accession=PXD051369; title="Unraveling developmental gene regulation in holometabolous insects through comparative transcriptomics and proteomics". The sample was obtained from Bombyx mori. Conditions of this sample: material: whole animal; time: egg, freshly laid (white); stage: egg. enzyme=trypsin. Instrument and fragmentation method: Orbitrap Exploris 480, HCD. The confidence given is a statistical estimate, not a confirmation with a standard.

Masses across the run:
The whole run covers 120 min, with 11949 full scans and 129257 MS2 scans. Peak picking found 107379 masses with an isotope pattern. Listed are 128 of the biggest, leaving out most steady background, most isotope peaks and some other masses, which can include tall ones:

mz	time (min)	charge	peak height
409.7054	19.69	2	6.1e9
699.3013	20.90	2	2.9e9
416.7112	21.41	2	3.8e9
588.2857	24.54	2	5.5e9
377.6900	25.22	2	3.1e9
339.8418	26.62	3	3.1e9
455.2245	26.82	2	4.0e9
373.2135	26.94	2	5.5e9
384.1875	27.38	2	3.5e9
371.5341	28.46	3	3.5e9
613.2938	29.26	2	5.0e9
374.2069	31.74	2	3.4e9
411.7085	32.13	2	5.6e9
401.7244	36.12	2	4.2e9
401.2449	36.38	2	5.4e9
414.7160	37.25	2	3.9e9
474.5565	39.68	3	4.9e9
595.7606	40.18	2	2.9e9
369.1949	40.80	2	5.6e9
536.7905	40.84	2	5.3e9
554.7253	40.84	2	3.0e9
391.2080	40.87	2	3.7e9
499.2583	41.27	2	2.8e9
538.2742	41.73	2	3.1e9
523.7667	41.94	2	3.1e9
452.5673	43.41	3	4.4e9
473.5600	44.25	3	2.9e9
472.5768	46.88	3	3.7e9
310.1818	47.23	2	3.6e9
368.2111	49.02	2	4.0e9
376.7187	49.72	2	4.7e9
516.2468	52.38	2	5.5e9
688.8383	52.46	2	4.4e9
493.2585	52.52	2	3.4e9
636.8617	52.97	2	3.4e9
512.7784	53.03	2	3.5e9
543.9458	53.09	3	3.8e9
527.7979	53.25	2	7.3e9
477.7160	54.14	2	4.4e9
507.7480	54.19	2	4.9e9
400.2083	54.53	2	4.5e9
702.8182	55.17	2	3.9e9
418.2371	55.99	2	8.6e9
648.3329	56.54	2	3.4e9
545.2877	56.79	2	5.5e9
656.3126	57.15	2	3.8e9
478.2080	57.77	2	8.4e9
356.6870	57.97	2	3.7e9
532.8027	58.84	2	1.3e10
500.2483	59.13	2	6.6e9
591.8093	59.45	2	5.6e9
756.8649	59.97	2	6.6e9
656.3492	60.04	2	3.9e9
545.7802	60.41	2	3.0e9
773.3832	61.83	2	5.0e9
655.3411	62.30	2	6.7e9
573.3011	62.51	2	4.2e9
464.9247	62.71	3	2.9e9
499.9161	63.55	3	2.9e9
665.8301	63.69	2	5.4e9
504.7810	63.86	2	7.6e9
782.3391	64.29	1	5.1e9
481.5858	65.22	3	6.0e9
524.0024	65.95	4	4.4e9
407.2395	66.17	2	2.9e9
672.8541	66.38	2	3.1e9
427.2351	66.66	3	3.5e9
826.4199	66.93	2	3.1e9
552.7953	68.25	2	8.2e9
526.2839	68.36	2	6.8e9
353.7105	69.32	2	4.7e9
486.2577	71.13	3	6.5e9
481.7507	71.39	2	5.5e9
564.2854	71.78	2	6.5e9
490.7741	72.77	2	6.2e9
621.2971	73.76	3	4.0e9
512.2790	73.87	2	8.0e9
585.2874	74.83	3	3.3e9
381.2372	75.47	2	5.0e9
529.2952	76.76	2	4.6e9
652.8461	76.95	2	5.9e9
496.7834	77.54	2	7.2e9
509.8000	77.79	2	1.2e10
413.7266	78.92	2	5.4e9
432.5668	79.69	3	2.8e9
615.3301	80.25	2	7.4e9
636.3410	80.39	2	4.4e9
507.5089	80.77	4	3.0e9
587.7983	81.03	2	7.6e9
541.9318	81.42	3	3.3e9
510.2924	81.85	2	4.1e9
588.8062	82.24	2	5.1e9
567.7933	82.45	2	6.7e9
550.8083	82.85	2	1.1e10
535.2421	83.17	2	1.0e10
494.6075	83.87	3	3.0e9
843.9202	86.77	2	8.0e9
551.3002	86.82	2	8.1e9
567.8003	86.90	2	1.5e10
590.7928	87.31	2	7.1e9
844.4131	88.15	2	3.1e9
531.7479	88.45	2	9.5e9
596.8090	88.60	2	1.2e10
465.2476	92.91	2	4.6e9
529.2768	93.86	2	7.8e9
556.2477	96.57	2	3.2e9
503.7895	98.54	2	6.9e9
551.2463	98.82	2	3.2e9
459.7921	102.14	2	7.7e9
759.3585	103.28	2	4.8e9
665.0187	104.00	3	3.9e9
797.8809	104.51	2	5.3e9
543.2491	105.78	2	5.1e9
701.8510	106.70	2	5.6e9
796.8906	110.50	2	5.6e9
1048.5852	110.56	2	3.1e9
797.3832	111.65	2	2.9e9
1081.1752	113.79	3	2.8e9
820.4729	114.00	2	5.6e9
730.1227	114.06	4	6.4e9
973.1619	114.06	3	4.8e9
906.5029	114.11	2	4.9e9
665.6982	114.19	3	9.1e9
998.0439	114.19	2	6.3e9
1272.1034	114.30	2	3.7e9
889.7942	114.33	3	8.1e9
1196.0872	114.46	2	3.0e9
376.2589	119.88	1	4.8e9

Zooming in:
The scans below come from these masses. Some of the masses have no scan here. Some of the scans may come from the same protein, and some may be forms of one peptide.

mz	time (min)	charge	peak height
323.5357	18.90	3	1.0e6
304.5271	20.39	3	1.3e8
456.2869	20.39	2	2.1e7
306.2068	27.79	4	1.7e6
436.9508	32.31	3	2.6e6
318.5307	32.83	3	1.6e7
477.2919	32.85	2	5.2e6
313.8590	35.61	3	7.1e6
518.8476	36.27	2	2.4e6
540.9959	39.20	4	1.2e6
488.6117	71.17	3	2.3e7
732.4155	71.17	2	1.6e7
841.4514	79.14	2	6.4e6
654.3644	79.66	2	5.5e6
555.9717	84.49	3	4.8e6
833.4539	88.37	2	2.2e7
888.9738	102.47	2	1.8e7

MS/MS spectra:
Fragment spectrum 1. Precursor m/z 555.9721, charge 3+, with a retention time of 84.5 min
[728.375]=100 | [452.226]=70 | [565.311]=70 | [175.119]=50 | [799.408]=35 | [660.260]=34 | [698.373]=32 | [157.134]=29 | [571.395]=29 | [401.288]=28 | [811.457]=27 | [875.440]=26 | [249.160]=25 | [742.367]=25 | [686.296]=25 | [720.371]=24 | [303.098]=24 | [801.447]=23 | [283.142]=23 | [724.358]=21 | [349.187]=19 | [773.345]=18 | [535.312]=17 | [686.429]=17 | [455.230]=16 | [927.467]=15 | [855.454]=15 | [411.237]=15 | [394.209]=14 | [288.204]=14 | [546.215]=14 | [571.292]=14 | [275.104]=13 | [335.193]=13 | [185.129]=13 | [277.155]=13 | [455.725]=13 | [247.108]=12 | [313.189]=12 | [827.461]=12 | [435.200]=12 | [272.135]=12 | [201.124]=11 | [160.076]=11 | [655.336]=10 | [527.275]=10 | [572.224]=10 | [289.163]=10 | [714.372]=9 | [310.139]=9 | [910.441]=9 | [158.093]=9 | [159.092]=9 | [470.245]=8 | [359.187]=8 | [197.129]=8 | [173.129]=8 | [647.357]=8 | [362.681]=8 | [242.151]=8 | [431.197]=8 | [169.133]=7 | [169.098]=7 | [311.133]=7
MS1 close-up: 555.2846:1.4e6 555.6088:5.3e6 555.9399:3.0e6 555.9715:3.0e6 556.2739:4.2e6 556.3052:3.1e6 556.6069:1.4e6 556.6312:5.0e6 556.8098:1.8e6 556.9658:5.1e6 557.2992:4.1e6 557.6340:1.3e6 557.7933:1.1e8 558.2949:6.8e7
Proposed peptides:
* AMRPAQSILYSLSTK (almost certain, 99%)
From: Vitellogenin (VG, Q27309)
Explained peaks:
159.09: y3-H2O++
335.19: y3
359.19: b3
362.68: b7-H2O++
527.28: b5
535.31: y5
655.34: b6
698.37: y6
714.37: a7
724.36: b7-H2O
742.37: b7
811.46: y7
827.46: a8
855.45: b8

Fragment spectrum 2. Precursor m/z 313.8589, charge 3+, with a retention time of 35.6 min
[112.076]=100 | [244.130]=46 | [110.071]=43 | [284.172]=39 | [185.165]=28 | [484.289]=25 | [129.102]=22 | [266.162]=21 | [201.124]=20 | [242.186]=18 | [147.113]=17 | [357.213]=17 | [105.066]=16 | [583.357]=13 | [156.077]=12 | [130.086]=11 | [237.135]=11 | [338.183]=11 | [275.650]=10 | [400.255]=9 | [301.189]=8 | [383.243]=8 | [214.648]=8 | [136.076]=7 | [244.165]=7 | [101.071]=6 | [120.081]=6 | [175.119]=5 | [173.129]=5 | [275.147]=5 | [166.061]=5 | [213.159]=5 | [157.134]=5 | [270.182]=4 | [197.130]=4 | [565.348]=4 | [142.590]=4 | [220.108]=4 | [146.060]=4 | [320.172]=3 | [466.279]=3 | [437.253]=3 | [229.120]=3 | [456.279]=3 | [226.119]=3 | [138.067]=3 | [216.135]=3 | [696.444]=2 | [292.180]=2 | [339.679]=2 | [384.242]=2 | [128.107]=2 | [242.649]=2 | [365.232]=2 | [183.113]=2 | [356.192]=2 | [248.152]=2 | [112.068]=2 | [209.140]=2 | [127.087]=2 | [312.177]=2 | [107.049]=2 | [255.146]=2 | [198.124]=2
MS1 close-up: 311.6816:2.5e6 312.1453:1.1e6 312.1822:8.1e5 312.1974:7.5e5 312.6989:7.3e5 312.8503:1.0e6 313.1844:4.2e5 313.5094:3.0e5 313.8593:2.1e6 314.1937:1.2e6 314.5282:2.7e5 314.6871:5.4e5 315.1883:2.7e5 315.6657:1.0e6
Proposed peptides:
* SK(fo)LVTVHK (about even, 55%)
* (fo)-SKLVTVHK (less likely, 30%)
* S(fo)KLVTVHK (less likely, 5%)
These differ only in where the modification sits.
From: Vitellogenin (VG, Q27309)
Explained peaks (first sequence):
110.07: imm. H
129.10: y1-H2O
130.09: y1-NH3
142.59: y2++
147.11: y1
216.14: a2
226.12: b2-H2O
242.65: y4++
244.13: b2
266.16: y2-H2O
284.17: y2
292.18: y5++
320.17: int TVH-H2O
338.18: int TVH
357.21: b3
365.23: y3-H2O
383.24: y3
437.25: int VTVH
456.28: b4
466.28: y4-H2O
484.29: y4
565.35: y5-H2O
583.36: y5
696.44: y6

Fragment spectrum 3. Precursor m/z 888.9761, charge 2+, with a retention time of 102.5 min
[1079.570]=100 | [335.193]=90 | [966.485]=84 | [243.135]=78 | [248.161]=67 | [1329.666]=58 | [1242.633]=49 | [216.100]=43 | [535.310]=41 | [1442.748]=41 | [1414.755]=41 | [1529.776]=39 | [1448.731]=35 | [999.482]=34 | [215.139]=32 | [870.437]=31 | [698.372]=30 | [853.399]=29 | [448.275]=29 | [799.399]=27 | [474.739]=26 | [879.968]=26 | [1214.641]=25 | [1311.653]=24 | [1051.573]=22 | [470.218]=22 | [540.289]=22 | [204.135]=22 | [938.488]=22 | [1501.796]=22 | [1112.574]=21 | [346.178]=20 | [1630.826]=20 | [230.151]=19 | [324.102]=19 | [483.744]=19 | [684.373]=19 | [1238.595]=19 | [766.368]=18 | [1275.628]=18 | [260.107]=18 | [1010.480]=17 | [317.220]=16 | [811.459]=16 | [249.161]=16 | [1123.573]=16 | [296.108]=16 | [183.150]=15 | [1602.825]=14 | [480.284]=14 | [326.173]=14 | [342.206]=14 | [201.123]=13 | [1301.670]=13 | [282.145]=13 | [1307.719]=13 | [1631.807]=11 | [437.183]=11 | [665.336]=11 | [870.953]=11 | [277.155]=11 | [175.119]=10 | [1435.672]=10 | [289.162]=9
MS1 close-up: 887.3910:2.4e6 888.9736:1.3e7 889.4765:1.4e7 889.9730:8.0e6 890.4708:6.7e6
Proposed peptides: no confident match

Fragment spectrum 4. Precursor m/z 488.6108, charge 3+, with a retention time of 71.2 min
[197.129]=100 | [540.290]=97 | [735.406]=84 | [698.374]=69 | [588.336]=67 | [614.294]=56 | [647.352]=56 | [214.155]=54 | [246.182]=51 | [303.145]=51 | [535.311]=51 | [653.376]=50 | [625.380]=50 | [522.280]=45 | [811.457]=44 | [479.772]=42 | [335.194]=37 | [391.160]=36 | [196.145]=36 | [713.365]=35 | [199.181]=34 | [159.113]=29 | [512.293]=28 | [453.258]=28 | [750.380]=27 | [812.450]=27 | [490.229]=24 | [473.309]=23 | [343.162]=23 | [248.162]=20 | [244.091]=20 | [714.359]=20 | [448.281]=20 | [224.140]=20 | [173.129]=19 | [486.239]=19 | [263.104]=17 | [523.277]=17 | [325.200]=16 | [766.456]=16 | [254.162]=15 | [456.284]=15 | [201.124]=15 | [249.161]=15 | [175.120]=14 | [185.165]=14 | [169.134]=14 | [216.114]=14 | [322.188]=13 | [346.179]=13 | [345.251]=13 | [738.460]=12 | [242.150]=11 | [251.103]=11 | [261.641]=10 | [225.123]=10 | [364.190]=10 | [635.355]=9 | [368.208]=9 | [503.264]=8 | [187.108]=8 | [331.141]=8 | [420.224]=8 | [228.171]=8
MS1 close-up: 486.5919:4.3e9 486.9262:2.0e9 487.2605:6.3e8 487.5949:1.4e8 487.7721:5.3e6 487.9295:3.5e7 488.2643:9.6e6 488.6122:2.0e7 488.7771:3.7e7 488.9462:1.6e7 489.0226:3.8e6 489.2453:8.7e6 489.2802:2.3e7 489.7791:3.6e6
Against scan 1, this peptide measures about 202.08 Da lighter. Shared peaks include that scan's y3, y5, y6 and y7. Moved by the same mass: scan 1's b5 to 325.20 (b3 here), b6 to 453.26 (b4 here), b7 to 540.29 (b5 here), b8 to 653.38 (b6 here).
Proposed peptides:
* RPAQSILYSLSTK (almost certain, 99%)
From: Vitellogenin (VG, Q27309)
Explained peaks:
248.16: y2
254.16: b2
261.64: b5-H2O++
325.20: b3
335.19: y3
346.18: int LYS-H2O
364.19: int LYS
448.28: y4
453.26: b4
512.29: a5
522.28: b5-H2O
535.31: y5
540.29: b5
625.38: a6
653.38: b6
698.37: y6
738.46: a7
766.46: b7
811.46: y7

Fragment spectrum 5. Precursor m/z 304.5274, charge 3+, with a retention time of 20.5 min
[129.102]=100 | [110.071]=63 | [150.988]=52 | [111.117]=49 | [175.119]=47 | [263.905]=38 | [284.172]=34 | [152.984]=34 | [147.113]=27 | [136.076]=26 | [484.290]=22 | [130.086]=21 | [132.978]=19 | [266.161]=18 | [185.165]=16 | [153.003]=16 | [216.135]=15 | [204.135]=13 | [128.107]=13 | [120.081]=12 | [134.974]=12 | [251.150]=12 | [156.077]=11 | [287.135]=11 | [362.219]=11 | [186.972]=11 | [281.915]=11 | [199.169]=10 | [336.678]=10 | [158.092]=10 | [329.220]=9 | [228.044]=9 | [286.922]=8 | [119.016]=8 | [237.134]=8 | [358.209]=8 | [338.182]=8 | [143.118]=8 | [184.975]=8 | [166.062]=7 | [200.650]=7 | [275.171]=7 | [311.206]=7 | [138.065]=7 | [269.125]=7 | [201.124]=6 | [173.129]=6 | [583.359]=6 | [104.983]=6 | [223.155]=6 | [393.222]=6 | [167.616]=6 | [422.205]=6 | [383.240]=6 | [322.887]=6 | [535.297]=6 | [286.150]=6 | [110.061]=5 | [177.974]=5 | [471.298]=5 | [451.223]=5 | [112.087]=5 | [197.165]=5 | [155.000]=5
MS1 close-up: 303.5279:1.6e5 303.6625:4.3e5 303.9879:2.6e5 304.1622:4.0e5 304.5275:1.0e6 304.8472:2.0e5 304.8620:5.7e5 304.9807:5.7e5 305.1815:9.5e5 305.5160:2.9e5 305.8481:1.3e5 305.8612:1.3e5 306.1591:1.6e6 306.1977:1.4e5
Proposed peptides:
* SKLVTVHK (almost certain, 99%)
From: Vitellogenin (VG, Q27309)
Explained peaks:
110.07: imm. H
129.10: y1-H2O
130.09: y1-NH3
147.11: y1
216.14: b2
266.16: y2-H2O
284.17: y2
311.21: b3-H2O
329.22: b3
338.18: int TVH
383.24: y3
484.29: y4
583.36: y5

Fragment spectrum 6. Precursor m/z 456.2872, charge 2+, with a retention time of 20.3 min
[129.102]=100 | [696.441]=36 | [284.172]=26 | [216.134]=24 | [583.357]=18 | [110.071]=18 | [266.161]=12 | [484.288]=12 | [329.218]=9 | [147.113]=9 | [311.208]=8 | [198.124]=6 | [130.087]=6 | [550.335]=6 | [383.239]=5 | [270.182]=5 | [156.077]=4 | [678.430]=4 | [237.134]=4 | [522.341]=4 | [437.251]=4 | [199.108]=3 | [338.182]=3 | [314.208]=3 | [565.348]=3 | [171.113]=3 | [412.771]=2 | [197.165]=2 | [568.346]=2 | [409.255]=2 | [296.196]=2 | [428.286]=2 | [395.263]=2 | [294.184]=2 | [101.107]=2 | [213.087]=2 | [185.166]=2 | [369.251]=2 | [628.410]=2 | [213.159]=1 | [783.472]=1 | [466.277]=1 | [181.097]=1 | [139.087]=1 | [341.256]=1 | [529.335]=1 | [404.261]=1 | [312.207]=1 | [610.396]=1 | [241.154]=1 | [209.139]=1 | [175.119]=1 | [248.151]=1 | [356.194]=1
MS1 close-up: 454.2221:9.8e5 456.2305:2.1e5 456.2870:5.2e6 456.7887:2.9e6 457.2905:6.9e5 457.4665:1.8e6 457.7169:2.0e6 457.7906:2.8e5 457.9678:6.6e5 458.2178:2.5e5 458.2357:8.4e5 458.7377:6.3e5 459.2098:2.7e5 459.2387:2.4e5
Same neutral mass as scan 5, at another charge and at about the same time. Recurring here: that scan's b2, b3, y1, y2, y3, y4 and y5.
Proposed peptides:
* SKLVTVHK (almost certain, 99%)
From: Vitellogenin (VG, Q27309)
Explained peaks:
101.11: imm. K
110.07: imm. H
129.10: y1-H2O
130.09: y1-NH3
147.11: y1
185.17: int LV-CO
198.12: b2-H2O
199.11: b2-NH3
209.14: int VH-CO
213.16: int LV
216.13: b2
237.13: int VH
266.16: y2-H2O
284.17: y2
296.20: int LVT-H2O
311.21: b3-H2O
314.21: int LVT
329.22: b3
338.18: int TVH
341.26: int KLV
383.24: y3
404.26: y7-NH3++
412.77: y7++
428.29: b4
437.25: int VTVH
466.28: y4-H2O
484.29: y4
529.34: b5
565.35: y5-H2O
583.36: y5
610.40: b6-H2O
678.43: y6-H2O
696.44: y6

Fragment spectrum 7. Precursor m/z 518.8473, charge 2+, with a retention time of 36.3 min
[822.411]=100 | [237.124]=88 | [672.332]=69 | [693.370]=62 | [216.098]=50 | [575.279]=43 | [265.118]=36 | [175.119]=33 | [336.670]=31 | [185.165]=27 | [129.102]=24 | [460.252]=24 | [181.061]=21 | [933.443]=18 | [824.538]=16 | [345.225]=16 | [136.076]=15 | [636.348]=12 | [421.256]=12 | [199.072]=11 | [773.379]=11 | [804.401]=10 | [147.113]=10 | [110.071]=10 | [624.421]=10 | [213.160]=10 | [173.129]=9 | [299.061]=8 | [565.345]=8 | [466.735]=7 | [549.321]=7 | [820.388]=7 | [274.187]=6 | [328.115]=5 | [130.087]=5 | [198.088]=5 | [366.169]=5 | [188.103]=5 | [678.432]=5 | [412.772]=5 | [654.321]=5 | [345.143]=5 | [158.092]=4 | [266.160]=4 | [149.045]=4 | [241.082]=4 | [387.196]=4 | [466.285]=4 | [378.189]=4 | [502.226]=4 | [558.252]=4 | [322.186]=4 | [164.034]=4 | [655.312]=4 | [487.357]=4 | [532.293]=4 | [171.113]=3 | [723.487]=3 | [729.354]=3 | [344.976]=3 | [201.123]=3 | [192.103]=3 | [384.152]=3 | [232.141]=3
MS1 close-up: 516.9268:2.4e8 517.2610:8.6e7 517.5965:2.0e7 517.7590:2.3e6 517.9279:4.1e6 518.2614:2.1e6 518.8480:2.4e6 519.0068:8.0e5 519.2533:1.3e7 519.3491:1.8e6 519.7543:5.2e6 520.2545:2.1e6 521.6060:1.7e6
Proposed peptides:
* LVTVHKVLK (highly likely, 90%)
From: Vitellogenin (VG, Q27309)
Explained peaks:
110.07: imm. H
129.10: y1-H2O
130.09: y1-NH3
147.11: y1
185.17: a2
213.16: b2
412.77: y7++
487.36: y4
624.42: y5
678.43: b6
723.49: y6
824.54: y7
Probably co-isolated: SQEGSQFVR [z=2] - y1 175.12, b2 216.10, y2 274.19, b3 345.14, y3 421.26, y5 636.35, y6 693.37, y7 822.41

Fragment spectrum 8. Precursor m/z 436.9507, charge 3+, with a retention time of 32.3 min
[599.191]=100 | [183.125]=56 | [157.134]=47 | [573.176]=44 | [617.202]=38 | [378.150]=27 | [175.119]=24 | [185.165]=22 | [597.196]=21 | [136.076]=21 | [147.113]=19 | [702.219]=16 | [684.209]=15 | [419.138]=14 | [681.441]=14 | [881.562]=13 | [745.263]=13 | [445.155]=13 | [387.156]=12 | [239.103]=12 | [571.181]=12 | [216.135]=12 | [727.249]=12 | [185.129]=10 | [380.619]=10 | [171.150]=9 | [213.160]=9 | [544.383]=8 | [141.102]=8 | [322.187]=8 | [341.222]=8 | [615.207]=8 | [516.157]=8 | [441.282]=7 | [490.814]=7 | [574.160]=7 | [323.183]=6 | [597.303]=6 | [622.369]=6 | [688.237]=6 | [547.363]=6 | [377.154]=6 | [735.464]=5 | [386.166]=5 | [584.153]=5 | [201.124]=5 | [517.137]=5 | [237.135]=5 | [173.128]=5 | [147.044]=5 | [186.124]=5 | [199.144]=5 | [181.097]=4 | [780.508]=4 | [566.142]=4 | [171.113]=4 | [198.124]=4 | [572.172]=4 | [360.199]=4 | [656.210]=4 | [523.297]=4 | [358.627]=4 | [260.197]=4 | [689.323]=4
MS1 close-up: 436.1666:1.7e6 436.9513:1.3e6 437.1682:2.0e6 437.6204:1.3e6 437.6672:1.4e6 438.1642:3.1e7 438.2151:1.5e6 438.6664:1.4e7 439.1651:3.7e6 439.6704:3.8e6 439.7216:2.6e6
Proposed peptides:
* SKLVTVHK(cam)VLK (less likely, 35%)
From: Vitellogenin (VG, Q27309), if the peptide is right
Explained peaks:
147.11: y1
198.12: b2-H2O
216.14: b2
260.20: y2
341.22: y5++
441.28: y7++
490.81: y8++
544.38: y4
547.36: y9++
681.44: y5
780.51: y6
881.56: y7

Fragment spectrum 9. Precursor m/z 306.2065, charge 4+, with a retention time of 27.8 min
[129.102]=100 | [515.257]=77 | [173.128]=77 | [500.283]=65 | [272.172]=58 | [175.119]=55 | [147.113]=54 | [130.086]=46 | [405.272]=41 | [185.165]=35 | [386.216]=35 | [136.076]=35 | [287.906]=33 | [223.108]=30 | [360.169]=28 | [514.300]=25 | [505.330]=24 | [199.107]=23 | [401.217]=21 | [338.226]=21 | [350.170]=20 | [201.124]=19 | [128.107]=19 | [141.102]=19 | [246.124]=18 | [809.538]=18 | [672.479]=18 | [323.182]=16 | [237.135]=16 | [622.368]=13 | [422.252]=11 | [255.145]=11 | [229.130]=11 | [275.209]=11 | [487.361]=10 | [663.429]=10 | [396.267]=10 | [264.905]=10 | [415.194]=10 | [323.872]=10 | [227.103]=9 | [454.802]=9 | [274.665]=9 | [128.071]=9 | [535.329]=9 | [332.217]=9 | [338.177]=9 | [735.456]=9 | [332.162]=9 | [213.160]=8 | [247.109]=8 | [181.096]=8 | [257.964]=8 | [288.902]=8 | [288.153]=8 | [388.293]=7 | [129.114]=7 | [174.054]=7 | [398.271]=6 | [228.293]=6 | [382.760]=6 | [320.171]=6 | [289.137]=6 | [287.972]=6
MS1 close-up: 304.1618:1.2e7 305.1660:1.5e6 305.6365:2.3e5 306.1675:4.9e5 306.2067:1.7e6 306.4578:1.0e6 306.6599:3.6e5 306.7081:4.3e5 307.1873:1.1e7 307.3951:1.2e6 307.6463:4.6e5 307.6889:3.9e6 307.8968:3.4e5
Relative to scan 7, this peptide measures about 185.12 Da heavier. The peaks in common include scan 7's b2 and y1. Shifted by that mass, divided by the ion's charge: scan 7's y4 to 672.48 (y5 here), y5 to 809.54 (y6 here), y7++ to 505.33 (y8++ here).
Proposed peptides:
* LVTVHK(cam)VLKK (more likely than not, 75%)
From: Vitellogenin (VG, Q27309), if the peptide is right
Explained peaks:
129.10: y1-H2O
130.09: y1-NH3
147.11: y1
185.17: a2
213.16: b2
275.21: y2
388.29: y3
405.27: y6++
422.25: int VHK(cam)
454.80: y7++
487.36: y4
505.33: y8++
672.48: y5
735.46: b6
809.54: y6

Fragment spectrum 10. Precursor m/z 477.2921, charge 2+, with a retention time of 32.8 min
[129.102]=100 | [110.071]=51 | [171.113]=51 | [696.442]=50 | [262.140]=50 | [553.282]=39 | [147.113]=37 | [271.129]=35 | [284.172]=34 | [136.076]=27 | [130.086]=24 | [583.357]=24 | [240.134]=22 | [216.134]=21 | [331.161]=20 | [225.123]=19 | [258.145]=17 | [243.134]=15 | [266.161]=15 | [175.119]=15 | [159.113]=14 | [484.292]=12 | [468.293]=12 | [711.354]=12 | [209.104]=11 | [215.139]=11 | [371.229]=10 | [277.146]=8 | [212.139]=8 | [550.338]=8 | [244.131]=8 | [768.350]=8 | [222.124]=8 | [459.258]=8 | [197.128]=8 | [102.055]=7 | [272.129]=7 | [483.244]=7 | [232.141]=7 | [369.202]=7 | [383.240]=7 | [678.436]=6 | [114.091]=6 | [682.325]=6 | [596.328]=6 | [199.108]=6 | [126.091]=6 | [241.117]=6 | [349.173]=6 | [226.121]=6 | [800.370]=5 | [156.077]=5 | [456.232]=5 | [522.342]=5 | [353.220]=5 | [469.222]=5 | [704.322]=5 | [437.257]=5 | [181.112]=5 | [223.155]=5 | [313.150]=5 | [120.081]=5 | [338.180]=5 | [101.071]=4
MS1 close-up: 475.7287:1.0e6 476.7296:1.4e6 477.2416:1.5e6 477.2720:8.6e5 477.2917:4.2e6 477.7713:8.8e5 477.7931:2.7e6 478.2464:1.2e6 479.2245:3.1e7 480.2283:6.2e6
Compared with scan 5, this peptide measures about 42.01 Da heavier. Shared peaks include that scan's y1, y2, y3, y4 and y5. Shifted by that mass: scan 5's b2 to 258.15, b3 to 371.23.
Proposed peptides:
* (ac)-SKLVTVHK (highly likely, 85%)
From: Vitellogenin (VG, Q27309)
Explained peaks:
102.06: a1
110.07: imm. H
129.10: y1-H2O
130.09: y1-NH3
147.11: y1
240.13: b2-H2O
241.12: b2-NH3
258.15: b2
266.16: y2-H2O
284.17: y2
338.18: int TVH
353.22: b3-H2O
371.23: b3
383.24: y3
468.29: p-H2O++
484.29: y4
583.36: y5
678.44: y6-H2O
696.44: y6

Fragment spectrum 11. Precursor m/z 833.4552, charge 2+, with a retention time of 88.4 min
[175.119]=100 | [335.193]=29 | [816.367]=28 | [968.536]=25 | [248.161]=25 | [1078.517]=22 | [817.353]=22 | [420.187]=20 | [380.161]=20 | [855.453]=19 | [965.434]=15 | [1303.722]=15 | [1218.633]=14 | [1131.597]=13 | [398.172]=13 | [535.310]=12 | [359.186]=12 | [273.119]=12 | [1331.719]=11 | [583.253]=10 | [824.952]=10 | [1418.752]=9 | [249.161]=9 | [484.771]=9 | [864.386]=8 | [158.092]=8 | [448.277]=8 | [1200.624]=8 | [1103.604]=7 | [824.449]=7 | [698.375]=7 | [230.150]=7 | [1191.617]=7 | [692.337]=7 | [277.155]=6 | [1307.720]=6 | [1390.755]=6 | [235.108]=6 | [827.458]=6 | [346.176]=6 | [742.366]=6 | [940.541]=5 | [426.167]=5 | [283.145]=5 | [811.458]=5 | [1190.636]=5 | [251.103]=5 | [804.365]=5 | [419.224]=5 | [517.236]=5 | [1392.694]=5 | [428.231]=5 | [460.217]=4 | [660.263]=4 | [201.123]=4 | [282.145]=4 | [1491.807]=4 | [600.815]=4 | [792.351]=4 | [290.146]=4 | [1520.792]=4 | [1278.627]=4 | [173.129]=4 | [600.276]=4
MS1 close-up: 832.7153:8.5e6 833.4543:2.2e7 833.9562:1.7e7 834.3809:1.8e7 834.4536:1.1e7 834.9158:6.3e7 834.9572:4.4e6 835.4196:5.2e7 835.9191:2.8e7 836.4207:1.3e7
Same neutral mass as scan 1, at another charge, but 4 min later. Recurring here: scan 1's b3, b7, b8, y3, y5, y6 and y7.
Proposed peptides:
* AMRPAQSILYSLSTK (almost certain, 99%)
From: Vitellogenin (VG, Q27309)
Explained peaks:
230.15: y2-H2O
248.16: y2
335.19: y3
359.19: b3
419.22: b8-H2O++
428.23: b8++
448.28: y4
484.77: b9++
535.31: y5
600.82: b11-H2O++
698.38: y6
742.37: b7
811.46: y7
824.45: p-H2O++
824.95: p-H2O++ isotope
827.46: a8
855.45: b8
940.54: a9
968.54: b9
1103.60: a10
1131.60: b10
1190.64: a11
1200.62: b11-H2O
1218.63: b11
1303.72: a12
1307.72: y12
1331.72: b12
1390.76: a13
1418.75: b13

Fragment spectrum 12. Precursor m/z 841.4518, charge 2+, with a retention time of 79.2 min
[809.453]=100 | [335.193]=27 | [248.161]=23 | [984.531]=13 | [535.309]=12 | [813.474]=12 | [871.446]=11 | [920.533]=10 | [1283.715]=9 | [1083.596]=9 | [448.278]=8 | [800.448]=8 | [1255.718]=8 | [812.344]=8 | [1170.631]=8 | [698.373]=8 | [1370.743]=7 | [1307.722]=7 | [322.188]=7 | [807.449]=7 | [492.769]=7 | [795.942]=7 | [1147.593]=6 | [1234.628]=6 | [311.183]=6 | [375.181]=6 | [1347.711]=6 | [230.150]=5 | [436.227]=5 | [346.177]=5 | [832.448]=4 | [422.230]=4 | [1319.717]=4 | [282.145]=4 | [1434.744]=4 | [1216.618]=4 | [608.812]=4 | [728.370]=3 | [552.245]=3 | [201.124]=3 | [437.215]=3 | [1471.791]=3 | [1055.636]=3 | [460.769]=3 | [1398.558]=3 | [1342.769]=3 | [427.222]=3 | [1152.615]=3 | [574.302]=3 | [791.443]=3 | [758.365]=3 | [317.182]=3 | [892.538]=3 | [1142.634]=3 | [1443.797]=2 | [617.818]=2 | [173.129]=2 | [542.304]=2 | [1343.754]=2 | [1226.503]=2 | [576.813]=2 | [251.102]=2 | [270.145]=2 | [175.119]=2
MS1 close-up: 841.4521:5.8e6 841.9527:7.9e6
Against scan 11, this peptide measures about 15.99 Da heavier. Shared peaks include that scan's y2, y3, y4, y5, y6 and y12. Shifted by that mass, divided by the ion's charge: scan 11's b3 to 375.18, b7 to 758.37, b8 to 871.45, b8++ to 436.23, b9 to 984.53.
Proposed peptides:
* AM(ox)RPAQSILYSLSTK (almost certain, 99%)
From: Vitellogenin (VG, Q27309)
Explained peaks:
230.15: y2-H2O
248.16: y2
311.18: b3-CH4SO
317.18: y3-H2O
335.19: y3
375.18: b3
427.22: b8-H2O++
436.23: b8++
448.28: y4
492.77: b9++
535.31: y5
574.30: b10++
608.81: b11-H2O++
617.82: b11++
698.37: y6
758.37: b7
807.45: b8-CH4SO
809.45: p-CH4SO++
832.45: p-H2O++
871.45: b8
920.53: b9-CH4SO
984.53: b9
1083.60: b10-CH4SO
1147.59: b10
1170.63: b11-CH4SO
1216.62: b11-H2O
1234.63: b11
1283.72: b12-CH4SO
1307.72: y12
1319.72: a12
1347.71: b12
1370.74: b13-CH4SO
1434.74: b13
1471.79: b14-CH4SO

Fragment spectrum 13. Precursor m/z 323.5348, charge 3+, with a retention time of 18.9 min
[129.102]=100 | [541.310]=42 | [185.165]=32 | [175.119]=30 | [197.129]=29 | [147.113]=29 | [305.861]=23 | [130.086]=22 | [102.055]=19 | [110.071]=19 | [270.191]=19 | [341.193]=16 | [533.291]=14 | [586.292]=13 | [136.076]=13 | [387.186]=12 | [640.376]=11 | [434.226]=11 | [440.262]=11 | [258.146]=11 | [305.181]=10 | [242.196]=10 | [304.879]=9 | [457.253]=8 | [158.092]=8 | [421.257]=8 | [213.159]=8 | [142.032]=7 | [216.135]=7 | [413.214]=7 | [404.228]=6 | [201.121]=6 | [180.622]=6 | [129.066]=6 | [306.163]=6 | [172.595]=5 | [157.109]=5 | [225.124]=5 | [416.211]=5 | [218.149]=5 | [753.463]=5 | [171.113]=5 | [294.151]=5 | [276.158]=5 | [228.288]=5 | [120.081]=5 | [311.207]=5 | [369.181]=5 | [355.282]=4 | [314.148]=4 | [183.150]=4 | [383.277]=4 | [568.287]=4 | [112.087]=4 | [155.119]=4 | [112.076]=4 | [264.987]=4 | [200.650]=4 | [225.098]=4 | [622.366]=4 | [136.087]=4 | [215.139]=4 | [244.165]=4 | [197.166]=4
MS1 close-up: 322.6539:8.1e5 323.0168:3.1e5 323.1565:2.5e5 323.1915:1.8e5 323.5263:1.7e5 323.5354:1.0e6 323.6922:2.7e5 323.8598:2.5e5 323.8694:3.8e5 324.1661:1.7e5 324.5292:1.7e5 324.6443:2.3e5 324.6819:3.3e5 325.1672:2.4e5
Relative to scan 5, this peptide measures about 57.02 Da heavier. Shared peaks include scan 5's b2 and y1. Moved by the same mass: that scan's y2 to 341.19, y3 to 440.26, y4 to 541.31, y5 to 640.38.
Proposed peptides:
* SKLVTVH(cam)K (highly likely, 90%)
From: Vitellogenin (VG, Q27309)
Explained peaks:
110.07: imm. H
129.10: y1-H2O
130.09: y1-NH3
147.11: y1
216.14: b2
311.21: b3-H2O
341.19: y2
440.26: y3
541.31: y4
622.37: y5-H2O
640.38: y5
753.46: y6

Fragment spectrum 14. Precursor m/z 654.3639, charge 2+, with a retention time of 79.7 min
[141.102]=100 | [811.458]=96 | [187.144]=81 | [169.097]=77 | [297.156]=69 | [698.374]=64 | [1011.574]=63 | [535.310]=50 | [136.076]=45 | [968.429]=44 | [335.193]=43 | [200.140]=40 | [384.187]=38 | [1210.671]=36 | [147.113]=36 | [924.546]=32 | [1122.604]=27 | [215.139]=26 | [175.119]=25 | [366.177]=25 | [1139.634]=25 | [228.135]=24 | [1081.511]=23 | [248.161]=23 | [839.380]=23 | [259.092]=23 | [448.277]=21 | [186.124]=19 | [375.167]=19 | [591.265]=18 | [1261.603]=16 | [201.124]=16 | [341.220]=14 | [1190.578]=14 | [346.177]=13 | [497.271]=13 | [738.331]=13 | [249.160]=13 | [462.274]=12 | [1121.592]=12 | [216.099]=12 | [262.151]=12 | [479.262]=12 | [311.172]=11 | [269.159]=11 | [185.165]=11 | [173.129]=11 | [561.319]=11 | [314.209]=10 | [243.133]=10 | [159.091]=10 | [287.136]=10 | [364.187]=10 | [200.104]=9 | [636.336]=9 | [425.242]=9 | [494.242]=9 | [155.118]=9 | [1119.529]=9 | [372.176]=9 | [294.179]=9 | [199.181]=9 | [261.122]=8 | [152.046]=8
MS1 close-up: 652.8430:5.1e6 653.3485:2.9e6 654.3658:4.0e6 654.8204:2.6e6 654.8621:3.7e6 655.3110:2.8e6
Against scan 4, the neutral mass is about 156.10 Da lighter. The peaks in common include that scan's y2, y3, y4, y5, y6 and y7. Moved by the same mass: scan 4's b3 to 169.10 (b2 here), b4 to 297.16 (b3 here), b5 to 384.19 (b4 here), b6 to 497.27 (b5 here).
Proposed peptides:
* PAQSILYSLSTK (almost certain, 99%)
From: Vitellogenin (VG, Q27309)
Explained peaks:
136.08: imm. Y
141.10: a2
147.11: y1
169.10: b2
173.13: int SI-CO
200.10: int AQ
201.12: int SI
216.10: int QS
248.16: y2
269.16: a3
287.14: int AQS
297.16: b3
314.21: int SIL
335.19: y3
346.18: int LYS-H2O
364.19: int LYS
366.18: b4-H2O
384.19: b4
448.28: y4
479.26: b5-H2O
497.27: b5
535.31: y5
561.32: y10-H2O++
698.37: y6
811.46: y7
924.55: y8
1011.57: y9
1122.60: y10-NH3
1139.63: y10
1210.67: y11

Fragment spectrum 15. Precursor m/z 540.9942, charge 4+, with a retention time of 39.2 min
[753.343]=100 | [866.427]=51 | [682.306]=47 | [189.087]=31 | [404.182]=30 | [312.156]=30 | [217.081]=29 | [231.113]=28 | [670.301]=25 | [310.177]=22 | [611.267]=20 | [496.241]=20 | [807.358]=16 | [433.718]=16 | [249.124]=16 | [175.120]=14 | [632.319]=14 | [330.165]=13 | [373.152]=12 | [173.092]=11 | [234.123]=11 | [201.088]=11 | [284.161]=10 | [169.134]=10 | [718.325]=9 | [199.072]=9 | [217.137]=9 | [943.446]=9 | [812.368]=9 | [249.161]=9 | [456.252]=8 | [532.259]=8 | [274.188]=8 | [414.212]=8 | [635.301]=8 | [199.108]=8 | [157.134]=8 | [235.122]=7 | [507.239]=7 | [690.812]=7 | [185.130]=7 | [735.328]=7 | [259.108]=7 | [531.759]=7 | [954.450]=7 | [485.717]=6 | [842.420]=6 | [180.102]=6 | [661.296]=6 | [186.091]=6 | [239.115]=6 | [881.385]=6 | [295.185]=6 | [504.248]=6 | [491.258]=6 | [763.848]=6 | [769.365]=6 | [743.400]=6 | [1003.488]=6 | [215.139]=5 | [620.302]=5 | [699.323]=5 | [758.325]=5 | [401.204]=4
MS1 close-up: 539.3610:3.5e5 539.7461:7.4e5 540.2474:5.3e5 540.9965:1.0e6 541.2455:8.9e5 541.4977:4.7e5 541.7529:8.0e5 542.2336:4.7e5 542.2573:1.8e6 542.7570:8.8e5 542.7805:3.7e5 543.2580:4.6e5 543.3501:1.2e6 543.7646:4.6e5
Proposed peptides:
* EFNFPEQHEHPHQSNQR (almost certain, 99%)
From: Vitellogenin (VG, Q27309)
Explained peaks:
175.12: y1
249.12: a2
259.11: b2-H2O
373.15: b3-H2O
433.72: y7++
504.25: y4
632.32: y5
635.30: y10++
690.81: y11-NH3++
699.32: y11++
758.33: int PEQHEH
763.85: y12++
769.37: y6
812.37: y13++
866.43: y7
1003.49: y8

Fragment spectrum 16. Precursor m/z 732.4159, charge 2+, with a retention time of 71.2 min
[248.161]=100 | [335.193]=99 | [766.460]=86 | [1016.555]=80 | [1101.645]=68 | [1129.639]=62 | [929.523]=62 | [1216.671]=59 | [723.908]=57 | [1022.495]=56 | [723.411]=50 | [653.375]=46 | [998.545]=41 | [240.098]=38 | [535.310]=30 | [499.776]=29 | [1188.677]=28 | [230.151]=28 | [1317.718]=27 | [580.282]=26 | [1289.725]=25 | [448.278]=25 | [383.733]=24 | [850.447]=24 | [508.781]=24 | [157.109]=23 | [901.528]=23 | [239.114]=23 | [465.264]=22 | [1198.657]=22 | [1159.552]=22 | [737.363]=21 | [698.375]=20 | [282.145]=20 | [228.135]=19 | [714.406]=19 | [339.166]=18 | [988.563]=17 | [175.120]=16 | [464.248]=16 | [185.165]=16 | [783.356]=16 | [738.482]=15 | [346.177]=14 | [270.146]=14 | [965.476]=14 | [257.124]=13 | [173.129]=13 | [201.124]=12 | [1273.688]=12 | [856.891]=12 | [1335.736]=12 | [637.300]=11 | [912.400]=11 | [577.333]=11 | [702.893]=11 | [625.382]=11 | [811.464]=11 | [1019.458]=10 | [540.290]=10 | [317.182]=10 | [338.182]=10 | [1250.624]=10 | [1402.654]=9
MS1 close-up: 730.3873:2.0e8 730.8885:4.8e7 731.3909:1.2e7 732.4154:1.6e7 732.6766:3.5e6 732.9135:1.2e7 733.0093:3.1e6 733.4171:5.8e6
The same neutral mass as scan 4, at another charge and at about the same time. Shared peaks include that scan's b6, b7, y2, y3, y4, y5, y6 and y7.
Proposed peptides:
* RPAQSILYSLSTK (almost certain, 99%)
From: Vitellogenin (VG, Q27309)
Explained peaks:
173.13: int SI-CO
201.12: int SI
230.15: y2-H2O
248.16: y2
317.18: y3-H2O
335.19: y3
383.73: b7++
448.28: y4
465.26: b8++
499.78: b9-H2O++
508.78: b9++
535.31: y5
540.29: b5
625.38: a6
653.38: b6
698.38: y6
723.41: p-H2O++
723.91: p-NH3++
766.46: b7
811.46: y7
901.53: a8
929.52: b8
988.56: a9
998.55: b9-H2O
1016.56: b9
1101.65: a10
1129.64: b10
1188.68: a11
1198.66: b11-H2O
1216.67: b11
1289.73: y12-H2O
1317.72: b12

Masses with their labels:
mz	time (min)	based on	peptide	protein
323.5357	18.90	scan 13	SKLVTVH(cam)K	VG
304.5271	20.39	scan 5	SKLVTVHK	VG
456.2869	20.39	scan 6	SKLVTVHK	VG
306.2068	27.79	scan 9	LVTVHK(cam)VLKK (uncertain)	VG, if the peptide is right
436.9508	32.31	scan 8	SKLVTVHK(cam)VLK (only a guess)	VG, if the peptide is right
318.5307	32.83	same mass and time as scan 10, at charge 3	(ac)-SKLVTVHK	VG
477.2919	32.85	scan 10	(ac)-SKLVTVHK	VG
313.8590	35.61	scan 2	SK(fo)LVTVHK (site uncertain)	VG
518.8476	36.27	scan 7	LVTVHKVLK	VG
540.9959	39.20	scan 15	EFNFPEQHEHPHQSNQR	VG
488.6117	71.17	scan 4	RPAQSILYSLSTK	VG
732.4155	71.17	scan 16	RPAQSILYSLSTK	VG
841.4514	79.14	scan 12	AM(ox)RPAQSILYSLSTK	VG
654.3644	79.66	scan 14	PAQSILYSLSTK	VG
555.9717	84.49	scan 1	AMRPAQSILYSLSTK	VG
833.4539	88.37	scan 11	AMRPAQSILYSLSTK	VG
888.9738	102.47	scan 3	no label	-

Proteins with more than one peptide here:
- Scans 1, 2, 4, 5, 6, 7, 10, 11, 12, 13, 14, 15 and 16: 6 peptides of Vitellogenin (VG, Q27309). These scans cover residues 314-328, 347-363 and 371-381 of its 1782 residues. Scans 8 and 9 may belong here too.